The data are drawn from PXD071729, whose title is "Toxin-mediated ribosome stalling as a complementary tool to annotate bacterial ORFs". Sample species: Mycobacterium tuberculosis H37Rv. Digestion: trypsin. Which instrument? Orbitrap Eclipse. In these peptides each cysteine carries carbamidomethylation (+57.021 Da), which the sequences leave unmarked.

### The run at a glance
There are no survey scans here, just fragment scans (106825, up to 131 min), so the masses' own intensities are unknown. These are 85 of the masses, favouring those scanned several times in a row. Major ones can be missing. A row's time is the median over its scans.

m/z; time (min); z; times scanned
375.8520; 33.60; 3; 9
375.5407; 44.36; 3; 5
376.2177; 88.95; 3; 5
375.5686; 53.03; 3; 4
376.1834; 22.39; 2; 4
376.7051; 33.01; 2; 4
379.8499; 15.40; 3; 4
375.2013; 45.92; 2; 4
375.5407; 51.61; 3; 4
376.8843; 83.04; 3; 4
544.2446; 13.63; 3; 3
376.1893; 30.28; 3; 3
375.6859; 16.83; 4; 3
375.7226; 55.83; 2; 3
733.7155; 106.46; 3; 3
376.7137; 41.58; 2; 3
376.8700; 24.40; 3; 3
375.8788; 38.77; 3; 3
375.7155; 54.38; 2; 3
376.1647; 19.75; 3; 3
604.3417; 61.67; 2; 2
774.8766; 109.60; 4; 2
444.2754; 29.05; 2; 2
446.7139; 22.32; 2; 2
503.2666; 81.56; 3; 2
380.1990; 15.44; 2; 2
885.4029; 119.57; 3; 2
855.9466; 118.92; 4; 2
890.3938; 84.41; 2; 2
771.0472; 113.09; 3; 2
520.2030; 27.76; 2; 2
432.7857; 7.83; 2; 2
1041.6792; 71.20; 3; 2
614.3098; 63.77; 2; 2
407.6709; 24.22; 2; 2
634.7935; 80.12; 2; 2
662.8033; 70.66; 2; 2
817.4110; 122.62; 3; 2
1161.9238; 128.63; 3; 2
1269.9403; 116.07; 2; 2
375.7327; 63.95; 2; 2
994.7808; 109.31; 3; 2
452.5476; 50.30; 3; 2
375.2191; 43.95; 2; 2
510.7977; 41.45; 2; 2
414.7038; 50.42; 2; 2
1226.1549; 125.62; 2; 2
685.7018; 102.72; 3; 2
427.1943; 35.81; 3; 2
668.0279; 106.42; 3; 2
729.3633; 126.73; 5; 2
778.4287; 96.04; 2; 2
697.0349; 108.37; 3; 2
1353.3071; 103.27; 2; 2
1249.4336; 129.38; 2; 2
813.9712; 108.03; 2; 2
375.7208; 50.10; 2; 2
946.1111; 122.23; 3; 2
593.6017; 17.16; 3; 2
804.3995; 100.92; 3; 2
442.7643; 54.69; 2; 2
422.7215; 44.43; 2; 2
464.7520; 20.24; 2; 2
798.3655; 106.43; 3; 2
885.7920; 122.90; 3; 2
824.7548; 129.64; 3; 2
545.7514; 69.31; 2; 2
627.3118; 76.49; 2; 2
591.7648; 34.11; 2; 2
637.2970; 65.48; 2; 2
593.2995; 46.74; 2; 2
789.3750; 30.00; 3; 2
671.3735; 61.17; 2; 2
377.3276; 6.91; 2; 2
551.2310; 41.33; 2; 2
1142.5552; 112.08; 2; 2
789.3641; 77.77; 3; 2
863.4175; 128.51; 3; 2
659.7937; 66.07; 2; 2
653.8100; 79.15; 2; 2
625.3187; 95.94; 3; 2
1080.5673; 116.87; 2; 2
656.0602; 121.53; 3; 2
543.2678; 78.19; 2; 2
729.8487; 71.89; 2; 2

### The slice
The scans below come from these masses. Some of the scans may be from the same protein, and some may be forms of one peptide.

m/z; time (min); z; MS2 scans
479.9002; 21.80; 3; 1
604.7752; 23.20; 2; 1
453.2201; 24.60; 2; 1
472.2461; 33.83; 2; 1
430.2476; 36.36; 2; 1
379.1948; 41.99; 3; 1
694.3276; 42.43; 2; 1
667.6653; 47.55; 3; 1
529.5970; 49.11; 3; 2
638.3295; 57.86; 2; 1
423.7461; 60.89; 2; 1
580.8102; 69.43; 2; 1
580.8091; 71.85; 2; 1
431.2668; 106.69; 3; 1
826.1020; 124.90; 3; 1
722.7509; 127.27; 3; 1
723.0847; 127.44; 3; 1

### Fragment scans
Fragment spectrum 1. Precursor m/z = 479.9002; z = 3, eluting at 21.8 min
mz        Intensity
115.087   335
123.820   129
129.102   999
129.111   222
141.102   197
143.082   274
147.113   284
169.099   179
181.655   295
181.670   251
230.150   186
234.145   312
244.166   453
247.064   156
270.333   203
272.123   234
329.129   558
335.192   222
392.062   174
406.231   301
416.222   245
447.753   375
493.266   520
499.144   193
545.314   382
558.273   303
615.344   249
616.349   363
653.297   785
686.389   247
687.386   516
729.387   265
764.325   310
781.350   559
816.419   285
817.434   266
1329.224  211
Peak assignments:
* 129.10 = y_1-H2O
* 147.11 = y_1
* 230.15 = b_2
* 234.15 = y_2
* 329.13 = internal PAC
* 335.19 = y_3
* 406.23 = y_4
* 493.27 = y_5
* 558.27 = b_5
* 653.30 = y_6
* 764.33 = y_7-NH3
* 781.35 = y_7
Candidate sequences:
1. TKPACVQCSATSK - 99%
Protein: Glutaredoxin-like protein NrdH (nrdH, I6YB06)

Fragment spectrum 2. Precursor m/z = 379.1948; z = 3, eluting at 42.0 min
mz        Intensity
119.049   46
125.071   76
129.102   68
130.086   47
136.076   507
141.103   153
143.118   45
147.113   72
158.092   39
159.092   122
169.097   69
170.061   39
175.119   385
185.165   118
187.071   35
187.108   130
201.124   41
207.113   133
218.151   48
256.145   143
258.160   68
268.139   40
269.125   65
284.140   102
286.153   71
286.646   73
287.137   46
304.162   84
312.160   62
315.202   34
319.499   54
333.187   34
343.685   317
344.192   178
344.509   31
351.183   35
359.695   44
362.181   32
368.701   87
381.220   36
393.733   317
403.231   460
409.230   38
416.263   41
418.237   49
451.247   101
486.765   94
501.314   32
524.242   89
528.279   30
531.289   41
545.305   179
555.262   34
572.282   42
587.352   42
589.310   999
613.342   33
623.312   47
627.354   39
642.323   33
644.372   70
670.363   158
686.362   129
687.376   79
Peak assignments: -
Candidate sequences: none found

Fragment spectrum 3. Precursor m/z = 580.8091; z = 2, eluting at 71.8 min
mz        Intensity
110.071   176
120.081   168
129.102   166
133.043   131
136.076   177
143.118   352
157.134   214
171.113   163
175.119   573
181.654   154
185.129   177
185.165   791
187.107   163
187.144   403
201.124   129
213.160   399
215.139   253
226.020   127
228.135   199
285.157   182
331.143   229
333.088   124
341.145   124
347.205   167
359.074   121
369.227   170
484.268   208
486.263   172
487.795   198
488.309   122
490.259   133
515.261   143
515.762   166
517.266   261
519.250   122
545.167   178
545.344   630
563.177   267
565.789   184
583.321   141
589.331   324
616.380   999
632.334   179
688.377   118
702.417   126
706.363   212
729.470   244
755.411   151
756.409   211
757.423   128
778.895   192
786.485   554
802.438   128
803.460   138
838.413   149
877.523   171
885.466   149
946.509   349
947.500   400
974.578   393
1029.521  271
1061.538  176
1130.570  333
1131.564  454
Peak assignments:
* 133.04 = C(cam) immonium
* 175.12 = y_1
* 187.11 = a_2
* 331.14 = internal CGL
* 333.09 = internal DCG
* 545.34 = y_5
* 616.38 = y_6
* 729.47 = y_7
* 786.49 = y_8
* 946.51 = y_9
* 1061.54 = y_10
Candidate sequences:
1. VDCGLAGTVLR - 99%
Protein: 3-phosphoshikimate 1-carboxyvinyltransferase (aroA, P9WPY5)

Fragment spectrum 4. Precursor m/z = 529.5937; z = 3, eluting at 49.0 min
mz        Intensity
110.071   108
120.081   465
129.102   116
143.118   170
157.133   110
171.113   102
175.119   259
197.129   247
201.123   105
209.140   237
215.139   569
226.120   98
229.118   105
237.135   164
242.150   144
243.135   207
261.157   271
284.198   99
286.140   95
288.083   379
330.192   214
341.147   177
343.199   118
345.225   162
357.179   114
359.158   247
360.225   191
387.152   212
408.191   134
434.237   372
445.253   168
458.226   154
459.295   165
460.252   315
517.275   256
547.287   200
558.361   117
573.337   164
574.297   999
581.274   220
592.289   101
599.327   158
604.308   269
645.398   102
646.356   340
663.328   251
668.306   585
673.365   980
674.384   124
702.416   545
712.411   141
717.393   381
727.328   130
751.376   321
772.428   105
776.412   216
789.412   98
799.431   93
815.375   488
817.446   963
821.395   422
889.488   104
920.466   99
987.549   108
Peak assignments:
* 175.12 = y_1
* 345.23 = y_3
* 460.25 = y_4
* 573.34 = y_5
* 674.38 = y_6
* 727.33 = b_7
* 789.41 = y_7
Candidate sequences:
1. ADKDPAEADTIDAVR - 90%
Protein: DNA ligase B (ligB, P9WNV5)
Looks chimeric with: GDDVVGGLGDR [z=2] - b_3 288.08, b_4 387.15, y_5 517.28, y_6 574.30, y_7 673.37, y_8 772.43

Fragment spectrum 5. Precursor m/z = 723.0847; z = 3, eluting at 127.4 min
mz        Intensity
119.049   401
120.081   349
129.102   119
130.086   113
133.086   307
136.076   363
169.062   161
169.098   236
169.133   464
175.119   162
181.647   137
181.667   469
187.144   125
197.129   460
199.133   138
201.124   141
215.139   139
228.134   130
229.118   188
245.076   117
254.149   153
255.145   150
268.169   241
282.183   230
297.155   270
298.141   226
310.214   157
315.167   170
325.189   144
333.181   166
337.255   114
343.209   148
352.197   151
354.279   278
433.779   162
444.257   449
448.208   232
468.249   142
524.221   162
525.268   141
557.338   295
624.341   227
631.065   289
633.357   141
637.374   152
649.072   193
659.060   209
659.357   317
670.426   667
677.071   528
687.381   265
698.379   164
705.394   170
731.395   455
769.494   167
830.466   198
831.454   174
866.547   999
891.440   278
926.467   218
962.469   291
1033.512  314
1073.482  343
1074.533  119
Peak assignments:
* 120.08 = F immonium
* 136.08 = Y immonium
* 175.12 = y_1
* 255.15 = y_2-NH3
* 310.21 = internal LPV
* 325.19 = internal LGPG
* 343.21 = y_3
* 433.78 = y_8++
* 444.26 = y_4
* 557.34 = y_5
* 670.43 = y_6
* 769.49 = y_7
* 866.55 = y_8
Candidate sequences:
1. GFPLGPGYLLDGLPVILTAPR isolated at M+1 - 90%
Protein: DUF3097 domain-containing protein (Rv2033c, O53477)

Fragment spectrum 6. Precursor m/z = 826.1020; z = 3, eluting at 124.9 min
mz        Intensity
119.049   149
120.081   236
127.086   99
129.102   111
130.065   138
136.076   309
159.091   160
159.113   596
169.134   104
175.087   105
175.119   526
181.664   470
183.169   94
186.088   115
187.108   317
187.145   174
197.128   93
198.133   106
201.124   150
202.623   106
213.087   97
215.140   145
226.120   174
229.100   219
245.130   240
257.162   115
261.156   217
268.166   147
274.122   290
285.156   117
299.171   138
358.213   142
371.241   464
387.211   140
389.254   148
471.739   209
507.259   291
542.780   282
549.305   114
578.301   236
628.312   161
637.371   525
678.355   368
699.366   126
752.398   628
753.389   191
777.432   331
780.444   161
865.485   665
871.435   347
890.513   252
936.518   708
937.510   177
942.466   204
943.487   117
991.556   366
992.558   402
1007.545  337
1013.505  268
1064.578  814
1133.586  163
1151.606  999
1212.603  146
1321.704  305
Peak assignments:
* 120.08 = F immonium
* 175.12 = y_1
* 187.15 = internal TL-CO
* 197.13 = internal TL-H2O
* 201.12 = internal LS
* 215.14 = internal TL
* 245.13 = internal ML
* 274.12 = b_3
* 285.16 = internal AAAA
* 371.24 = y_3-H2O
* 387.21 = b_4
* 389.25 = y_3
* 637.37 = y_5
* 752.40 = y_6
* 865.49 = y_7
* 871.44 = b_10
* 936.52 = y_8
* 942.47 = b_11
* 1007.55 = y_9
* 1013.51 = b_12
* 1064.58 = y_10
* 1133.59 = y_11-H2O
* 1151.61 = y_11
* 1212.60 = b_15
* 1321.70 = y_13
Candidate sequences:
1. AAMLGGDLAAAAAAGLSGAALDTFTLR - 99%
Protein: DNA ligase B (ligB, P9WNV5)

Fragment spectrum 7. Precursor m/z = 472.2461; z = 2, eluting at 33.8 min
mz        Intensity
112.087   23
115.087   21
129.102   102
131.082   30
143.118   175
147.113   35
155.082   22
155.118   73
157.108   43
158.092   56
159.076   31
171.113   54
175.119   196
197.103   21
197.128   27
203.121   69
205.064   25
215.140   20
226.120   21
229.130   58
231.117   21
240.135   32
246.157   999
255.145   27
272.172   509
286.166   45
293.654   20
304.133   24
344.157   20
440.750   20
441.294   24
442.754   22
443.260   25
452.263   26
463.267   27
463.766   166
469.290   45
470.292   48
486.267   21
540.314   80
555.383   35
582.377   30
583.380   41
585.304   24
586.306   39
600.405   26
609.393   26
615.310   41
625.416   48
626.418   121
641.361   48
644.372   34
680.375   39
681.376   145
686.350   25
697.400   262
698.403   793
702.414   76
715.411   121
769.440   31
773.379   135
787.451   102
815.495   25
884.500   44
Peak assignments:
* 112.09 = R-NH3 immonium
* 143.12 = a_2
* 157.11 = y_1-H2O
* 158.09 = y_1-NH3
* 171.11 = b_2
* 175.12 = y_1
* 240.14 = b_3-H2O
* 255.15 = y_2-NH3
* 272.17 = y_2
* 486.27 = y_4
* 615.31 = y_5
* 686.35 = y_6
* 773.38 = y_7
Candidate sequences:
1. AVSAEVDPR - 99%
Protein: Probable oxidoreductase (Rv1774, O33177)

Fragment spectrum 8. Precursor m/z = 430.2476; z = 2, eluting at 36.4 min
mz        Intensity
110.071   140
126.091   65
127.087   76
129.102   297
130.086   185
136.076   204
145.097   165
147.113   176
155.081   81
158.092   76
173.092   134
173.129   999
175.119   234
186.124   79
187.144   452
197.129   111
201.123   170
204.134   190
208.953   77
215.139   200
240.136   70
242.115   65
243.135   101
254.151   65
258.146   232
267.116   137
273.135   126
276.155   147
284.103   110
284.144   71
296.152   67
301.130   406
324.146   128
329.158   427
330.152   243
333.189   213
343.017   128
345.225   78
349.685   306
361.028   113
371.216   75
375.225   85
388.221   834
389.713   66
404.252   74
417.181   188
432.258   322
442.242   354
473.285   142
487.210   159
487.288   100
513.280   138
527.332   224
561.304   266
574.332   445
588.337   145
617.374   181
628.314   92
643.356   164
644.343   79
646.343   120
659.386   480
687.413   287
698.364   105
Peak assignments:
* 129.10 = y_1-H2O
* 130.09 = y_1-NH3
* 145.10 = a_2
* 147.11 = y_1
* 155.08 = b_2-H2O
* 173.09 = b_2
* 254.15 = b_3-H2O
* 388.22 = y_4
* 487.29 = y_5
* 588.34 = y_6
* 687.41 = y_7
Candidate sequences:
1. ATVTVPGSK - 98%
Protein: 3-phosphoshikimate 1-carboxyvinyltransferase (aroA, P9WPY5)
Looks chimeric with: RGDLADQESLGK [z=3] - y_2 204.13, b_3 329.16, y_4 404.25, b_4 442.24, b_5 513.28

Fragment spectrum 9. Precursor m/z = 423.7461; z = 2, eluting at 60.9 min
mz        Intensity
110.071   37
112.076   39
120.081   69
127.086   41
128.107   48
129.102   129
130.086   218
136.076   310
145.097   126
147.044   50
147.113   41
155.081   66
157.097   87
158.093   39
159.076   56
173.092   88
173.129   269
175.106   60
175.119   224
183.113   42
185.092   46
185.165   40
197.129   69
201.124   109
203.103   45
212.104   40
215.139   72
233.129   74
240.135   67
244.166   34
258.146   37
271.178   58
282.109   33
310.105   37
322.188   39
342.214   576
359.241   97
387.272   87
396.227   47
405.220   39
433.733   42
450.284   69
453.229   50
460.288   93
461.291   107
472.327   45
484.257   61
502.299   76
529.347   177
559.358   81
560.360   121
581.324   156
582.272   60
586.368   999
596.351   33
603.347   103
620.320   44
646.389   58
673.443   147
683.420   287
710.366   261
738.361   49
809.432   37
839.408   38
Peak assignments:
* 127.09 = internal PG-CO
* 136.08 = Y immonium
* 155.08 = internal PG
* 158.09 = y_1-NH3
* 175.12 = y_1
* 212.10 = internal PGG
* 233.13 = a_2
* 271.18 = y_2-NH3
* 342.21 = y_7++
* 359.24 = y_3
* 396.23 = internal PGGLA
* 472.33 = y_4
* 529.35 = y_5
* 586.37 = y_6
* 683.42 = y_7
Candidate sequences:
1. YPGGLALR - 99%
Protein: DNA ligase B (ligB, P9WNV5)

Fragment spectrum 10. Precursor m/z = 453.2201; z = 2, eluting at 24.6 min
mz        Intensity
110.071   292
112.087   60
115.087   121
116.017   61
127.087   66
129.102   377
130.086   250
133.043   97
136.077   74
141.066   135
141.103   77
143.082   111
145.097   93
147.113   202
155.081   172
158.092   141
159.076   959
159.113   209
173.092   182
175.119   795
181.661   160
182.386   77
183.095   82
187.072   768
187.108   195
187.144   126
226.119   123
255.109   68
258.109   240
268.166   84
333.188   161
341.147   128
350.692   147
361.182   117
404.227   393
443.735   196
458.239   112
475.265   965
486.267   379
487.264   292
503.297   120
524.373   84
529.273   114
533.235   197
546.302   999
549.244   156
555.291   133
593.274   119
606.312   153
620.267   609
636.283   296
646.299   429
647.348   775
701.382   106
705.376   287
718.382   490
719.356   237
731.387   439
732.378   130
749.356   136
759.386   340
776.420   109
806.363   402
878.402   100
Peak assignments:
* 112.09 = R-NH3 immonium
* 158.09 = y_1-NH3
* 159.11 = a_2
* 175.12 = y_1
* 187.11 = b_2
* 268.17 = b_3-H2O
* 361.18 = y_3
* 533.24 = y_5
* 620.27 = y_6
* 806.36 = y_8
Candidate sequences:
1. VSVSGDADR - 99%
Protein: Seven-bladed beta-propeller protein Rv1057 (Rv1057, O53405)
Looks chimeric with: DAATAAASAR [z=2] - b_2 187.07, b_3 258.11, y_3 333.19, y_4 404.23, y_5 475.27, y_6 546.30, y_7 647.35, y_8 718.38

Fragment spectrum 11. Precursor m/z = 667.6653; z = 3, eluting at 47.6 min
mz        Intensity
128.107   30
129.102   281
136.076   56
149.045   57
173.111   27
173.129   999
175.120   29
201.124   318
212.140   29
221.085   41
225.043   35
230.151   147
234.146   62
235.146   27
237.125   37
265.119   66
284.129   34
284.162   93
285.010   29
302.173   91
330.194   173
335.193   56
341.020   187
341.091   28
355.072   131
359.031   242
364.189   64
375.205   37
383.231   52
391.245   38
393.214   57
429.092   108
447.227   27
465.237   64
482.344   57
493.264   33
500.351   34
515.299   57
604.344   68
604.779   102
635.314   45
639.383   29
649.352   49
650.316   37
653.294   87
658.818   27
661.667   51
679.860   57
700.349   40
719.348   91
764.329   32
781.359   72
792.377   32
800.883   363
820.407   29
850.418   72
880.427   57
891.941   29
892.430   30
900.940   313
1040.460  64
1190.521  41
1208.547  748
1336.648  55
Relative to scan 1, this peptide measures about 563.30 Da heavier. The peaks in common include scan 1's y_2, y_3, y_5, y_6 and y_7.
Peak assignments:
* 129.10 = y_1-H2O
* 136.08 = Y immonium
* 173.13 = a_2
* 201.12 = b_2
* 212.14 = internal TK-H2O
* 230.15 = internal TK
* 234.15 = y_2
* 237.13 = internal YT-CO
* 265.12 = internal YT
* 284.16 = b_3-H2O
* 302.17 = b_3
* 335.19 = y_3
* 364.19 = internal TVY
* 375.21 = internal YTK-H2O
* 383.23 = b_4-H2O
* 393.21 = internal YTK
* 465.24 = internal TVYT
* 493.26 = y_5
* 604.78 = y_11++
* 653.29 = y_6
* 661.67 = precursor-H2O+++
* 719.35 = y_13++
* 764.33 = y_7-NH3
* 781.36 = y_7
* 792.38 = y_14-NH3++
* 800.88 = y_14++
* 850.42 = y_15++
* 880.43 = y_8
* 891.94 = y_16-H2O++
* 892.43 = y_16-NH3++
* 900.94 = y_16++
* 1040.46 = y_9
* 1190.52 = y_11-H2O
* 1208.55 = y_11
* 1336.65 = y_12
Candidate sequences:
1. TVTVYTKPACVQCSATSK - 99%
Protein: Glutaredoxin-like protein NrdH (nrdH, I6YB06)

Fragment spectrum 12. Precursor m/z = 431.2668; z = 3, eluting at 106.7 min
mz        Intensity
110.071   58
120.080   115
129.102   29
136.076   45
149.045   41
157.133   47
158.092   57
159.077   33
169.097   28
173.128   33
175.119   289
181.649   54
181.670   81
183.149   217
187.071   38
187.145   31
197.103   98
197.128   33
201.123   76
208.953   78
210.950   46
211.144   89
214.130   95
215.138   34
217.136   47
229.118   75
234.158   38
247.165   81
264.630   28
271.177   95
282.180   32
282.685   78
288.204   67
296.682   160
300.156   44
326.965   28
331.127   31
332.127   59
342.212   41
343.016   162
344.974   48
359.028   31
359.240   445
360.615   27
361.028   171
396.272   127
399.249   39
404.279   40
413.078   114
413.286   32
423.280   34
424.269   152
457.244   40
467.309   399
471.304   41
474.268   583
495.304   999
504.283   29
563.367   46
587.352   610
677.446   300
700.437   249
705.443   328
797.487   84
Peak assignments:
* 158.09 = y_1-NH3
* 159.08 = internal DA-CO
* 169.10 = internal AP
* 175.12 = y_1
* 183.15 = internal PI-CO
* 187.07 = internal DA
* 197.10 = b_2-NH3
* 201.12 = internal LD-CO
* 211.14 = internal PI
* 214.13 = b_2
* 229.12 = internal LD
* 271.18 = y_2-NH3
* 282.18 = internal PIA
* 288.20 = y_2
* 296.68 = b_6++
* 300.16 = internal LDA
* 342.21 = y_3-NH3
* 359.24 = y_3
* 396.27 = a_4
* 399.25 = y_7++
* 424.27 = b_4
* 457.24 = y_4-NH3
* 467.31 = a_5
* 474.27 = y_4
* 495.30 = b_5
* 587.35 = y_5
* 677.45 = a_7
* 700.44 = y_6
* 705.44 = b_7
* 797.49 = y_7
Candidate sequences:
1. GRPIAPLLDALR - 99%
Protein: 3-phosphoshikimate 1-carboxyvinyltransferase (aroA, P9WPY5)

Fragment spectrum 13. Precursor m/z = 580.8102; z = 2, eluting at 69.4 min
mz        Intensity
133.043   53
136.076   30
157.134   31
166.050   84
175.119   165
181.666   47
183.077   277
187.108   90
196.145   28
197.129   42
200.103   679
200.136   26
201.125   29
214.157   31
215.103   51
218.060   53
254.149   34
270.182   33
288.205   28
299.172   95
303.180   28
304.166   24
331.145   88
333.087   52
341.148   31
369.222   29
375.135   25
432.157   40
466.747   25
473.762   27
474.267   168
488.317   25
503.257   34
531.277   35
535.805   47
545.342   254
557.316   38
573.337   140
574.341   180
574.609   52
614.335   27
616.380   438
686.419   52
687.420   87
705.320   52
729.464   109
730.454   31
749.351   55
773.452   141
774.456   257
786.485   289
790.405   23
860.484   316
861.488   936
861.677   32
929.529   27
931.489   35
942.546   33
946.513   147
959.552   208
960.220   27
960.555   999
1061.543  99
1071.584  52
The same precursor as scan 3, but 2 min earlier. The peaks in common include that scan's y_1, y_5, y_6, y_7, y_8, y_9 and y_10.
Peak assignments:
* 133.04 = C(cam) immonium
* 175.12 = y_1
* 187.11 = a_2
* 215.10 = b_2
* 288.21 = y_2
* 331.15 = internal CGL
* 333.09 = internal DCG
* 375.14 = b_3
* 432.16 = b_4
* 473.76 = y_9++
* 488.32 = y_4
* 531.28 = y_10++
* 545.34 = y_5
* 616.38 = y_6
* 729.46 = y_7
* 786.49 = y_8
* 946.51 = y_9
* 1061.54 = y_10
Candidate sequences:
1. VDCGLAGTVLR - 99%
Protein: 3-phosphoshikimate 1-carboxyvinyltransferase (aroA, P9WPY5)
Looks chimeric with: AQVSSIVGLER [z=2] - b_2 200.10, b_3 299.17, y_4 474.27, y_5 573.34, y_6 686.42, y_7 773.45, y_8 860.48, y_9 959.55

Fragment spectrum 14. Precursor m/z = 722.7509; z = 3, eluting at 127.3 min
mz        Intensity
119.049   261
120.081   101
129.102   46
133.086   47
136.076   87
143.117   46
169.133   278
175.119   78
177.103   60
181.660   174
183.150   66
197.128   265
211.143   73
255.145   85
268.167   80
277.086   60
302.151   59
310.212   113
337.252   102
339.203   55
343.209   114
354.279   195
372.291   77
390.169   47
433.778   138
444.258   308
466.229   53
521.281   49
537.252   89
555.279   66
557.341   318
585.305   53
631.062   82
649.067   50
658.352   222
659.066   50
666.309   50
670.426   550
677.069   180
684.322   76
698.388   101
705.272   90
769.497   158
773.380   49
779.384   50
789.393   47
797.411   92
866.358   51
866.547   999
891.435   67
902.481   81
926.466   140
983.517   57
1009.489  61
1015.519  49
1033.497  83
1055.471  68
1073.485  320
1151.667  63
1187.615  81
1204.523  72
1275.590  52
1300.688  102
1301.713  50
Peak assignments:
* 120.08 = F immonium
* 136.08 = Y immonium
* 169.13 = internal PV-CO
* 175.12 = y_1
* 177.10 = a_2
* 183.15 = internal PL-CO
* 197.13 = internal PV
* 211.14 = internal PL
* 255.15 = y_2-NH3
* 268.17 = internal PLG
* 302.15 = b_3
* 310.21 = internal LPV
* 343.21 = y_3
* 433.78 = y_8++
* 444.26 = y_4
* 557.34 = y_5
* 585.31 = internal PLGPGY
* 670.43 = y_6
* 769.50 = y_7
* 789.39 = b_8
* 866.55 = y_8
* 902.48 = b_9
* 1151.67 = y_11
* 1187.62 = b_12
* 1300.69 = b_13
Candidate sequences:
1. GFPLGPGYLLDGLPVILTAPR - 99%
Protein: DUF3097 domain-containing protein (Rv2033c, O53477)

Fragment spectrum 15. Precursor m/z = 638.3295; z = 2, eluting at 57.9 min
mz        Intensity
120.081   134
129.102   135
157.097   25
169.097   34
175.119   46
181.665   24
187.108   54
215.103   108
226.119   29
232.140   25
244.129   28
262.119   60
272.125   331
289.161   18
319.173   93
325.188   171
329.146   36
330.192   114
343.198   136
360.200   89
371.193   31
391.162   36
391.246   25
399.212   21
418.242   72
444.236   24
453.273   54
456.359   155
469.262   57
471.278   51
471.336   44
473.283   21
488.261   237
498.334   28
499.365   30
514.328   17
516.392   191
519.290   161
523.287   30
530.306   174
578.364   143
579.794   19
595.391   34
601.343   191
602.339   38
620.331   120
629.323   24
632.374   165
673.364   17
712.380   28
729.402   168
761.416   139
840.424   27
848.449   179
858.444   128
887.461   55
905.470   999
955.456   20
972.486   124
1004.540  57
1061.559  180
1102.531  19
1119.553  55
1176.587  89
Peak assignments:
* 129.10 = internal GV-CO
* 157.10 = internal GV
* 175.12 = y_1
* 187.11 = a_2
* 215.10 = b_2
* 232.14 = y_2
* 244.13 = a_3
* 272.13 = b_3
* 319.17 = y_3
* 329.15 = internal DGVG
* 343.20 = a_4
* 371.19 = b_4
* 418.24 = y_4
* 444.24 = y_9-H2O++
* 519.29 = y_5
* 579.79 = y_12-H2O++
* 629.32 = precursor-H2O++
* 632.37 = y_6
* 761.42 = y_7
* 848.45 = y_8
* 887.46 = y_9-H2O
* 905.47 = y_9
* 1004.54 = y_10
* 1061.56 = y_11
* 1176.59 = y_12
Candidate sequences:
1. VDGVGSELTVSGR - 99%
Protein: 3-phosphoshikimate 1-carboxyvinyltransferase (aroA, P9WPY5)

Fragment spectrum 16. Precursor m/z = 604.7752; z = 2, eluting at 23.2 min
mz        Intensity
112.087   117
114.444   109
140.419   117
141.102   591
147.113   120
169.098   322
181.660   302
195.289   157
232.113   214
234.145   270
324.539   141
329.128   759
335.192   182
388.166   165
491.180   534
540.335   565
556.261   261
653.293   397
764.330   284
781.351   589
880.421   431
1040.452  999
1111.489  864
Against scan 1, this peptide measures about 229.14 Da lighter. The peaks in common include scan 1's y_1, y_2, y_3, y_6 and y_7. Shifted by that mass: scan 1's b_5 to 329.13 (b_3 here).
Peak assignments:
* 141.10 = a_2
* 147.11 = y_1
* 169.10 = b_2
* 234.15 = y_2
* 329.13 = b_3
* 335.19 = y_3
* 388.17 = internal CVQ
* 556.26 = b_5
* 653.29 = y_6
* 764.33 = y_7-NH3
* 781.35 = y_7
* 880.42 = y_8
* 1040.45 = y_9
* 1111.49 = y_10
Candidate sequences:
1. PACVQCSATSK - 99%
Protein: Glutaredoxin-like protein NrdH (nrdH, I6YB06)

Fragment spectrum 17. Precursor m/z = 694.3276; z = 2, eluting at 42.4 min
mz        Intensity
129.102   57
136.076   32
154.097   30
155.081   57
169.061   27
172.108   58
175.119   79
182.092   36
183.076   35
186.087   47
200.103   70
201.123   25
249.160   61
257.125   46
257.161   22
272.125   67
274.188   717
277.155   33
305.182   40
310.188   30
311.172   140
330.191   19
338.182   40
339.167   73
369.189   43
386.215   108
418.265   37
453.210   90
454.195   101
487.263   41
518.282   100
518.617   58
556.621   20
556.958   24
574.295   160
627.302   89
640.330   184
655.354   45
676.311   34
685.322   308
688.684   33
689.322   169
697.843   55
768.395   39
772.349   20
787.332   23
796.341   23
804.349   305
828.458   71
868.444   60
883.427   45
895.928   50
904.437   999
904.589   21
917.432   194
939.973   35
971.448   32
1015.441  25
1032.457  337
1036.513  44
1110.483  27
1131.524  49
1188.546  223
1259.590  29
Peak assignments:
* 172.11 = a_2
* 175.12 = y_1
* 182.09 = b_2-H2O
* 183.08 = b_2-NH3
* 200.10 = b_2
* 257.13 = b_3
* 272.13 = internal GVD
* 338.18 = b_4-H2O
* 339.17 = b_4-NH3
* 369.19 = y_3-NH3
* 386.22 = y_3
* 453.21 = b_5-H2O
* 454.20 = b_5-NH3
* 487.26 = y_4
* 574.30 = y_5
* 685.32 = precursor-H2O++
* 689.32 = y_6
* 796.34 = b_8-H2O
* 804.35 = y_7
* 917.43 = y_8
* 1015.44 = y_9-NH3
* 1032.46 = y_9
* 1131.52 = y_10
* 1188.55 = y_11
* 1259.59 = y_12
Candidate sequences:
1. QAGVDIDDSTPNR - 99%
Protein: 3-phosphoshikimate 1-carboxyvinyltransferase (aroA, P9WPY5)

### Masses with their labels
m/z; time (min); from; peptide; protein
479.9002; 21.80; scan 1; TKPACVQCSATSK; nrdH
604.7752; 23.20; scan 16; PACVQCSATSK; nrdH
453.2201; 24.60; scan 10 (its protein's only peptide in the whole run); VSVSGDADR; Rv1057 (rests on one peptide)
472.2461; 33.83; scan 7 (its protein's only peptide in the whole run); AVSAEVDPR; Probable oxidoreductase (O33177) (rests on one peptide)
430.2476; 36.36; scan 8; ATVTVPGSK; aroA
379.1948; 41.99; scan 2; unknown; -
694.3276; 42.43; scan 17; QAGVDIDDSTPNR; aroA
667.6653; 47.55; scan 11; TVTVYTKPACVQCSATSK; nrdH
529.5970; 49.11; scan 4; ADKDPAEADTIDAVR; ligB
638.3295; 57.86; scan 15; VDGVGSELTVSGR; aroA
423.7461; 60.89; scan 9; YPGGLALR; ligB
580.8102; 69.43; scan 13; VDCGLAGTVLR; aroA
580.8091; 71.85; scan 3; VDCGLAGTVLR; aroA
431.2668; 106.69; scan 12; GRPIAPLLDALR; aroA
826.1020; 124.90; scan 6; AAMLGGDLAAAAAAGLSGAALDTFTLR; ligB
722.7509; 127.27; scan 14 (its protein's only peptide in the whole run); GFPLGPGYLLDGLPVILTAPR; DUF3097 domain-containing protein (O53477) (rests on one peptide)
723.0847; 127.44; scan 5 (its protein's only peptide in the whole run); GFPLGPGYLLDGLPVILTAPR isolated at M+1; DUF3097 domain-containing protein (O53477) (rests on one peptide)

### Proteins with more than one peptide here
- Scans 1, 11 and 16: 3 peptides of Glutaredoxin-like protein NrdH (nrdH, I6YB06). These scans cover residues 2-19 of its 79 residues.
- Scans 3, 8, 12, 13, 15 and 17: 5 peptides of 3-phosphoshikimate 1-carboxyvinyltransferase (aroA, P9WPY5). These scans cover residues 15-23, 69-81, 90-100, 123-134 and 209-221 of its 450 residues.
- Scans 4, 6 and 9: 3 peptides of DNA ligase B (ligB, P9WNV5). These scans cover residues 153-179, 474-481 and 490-504 of its 507 residues.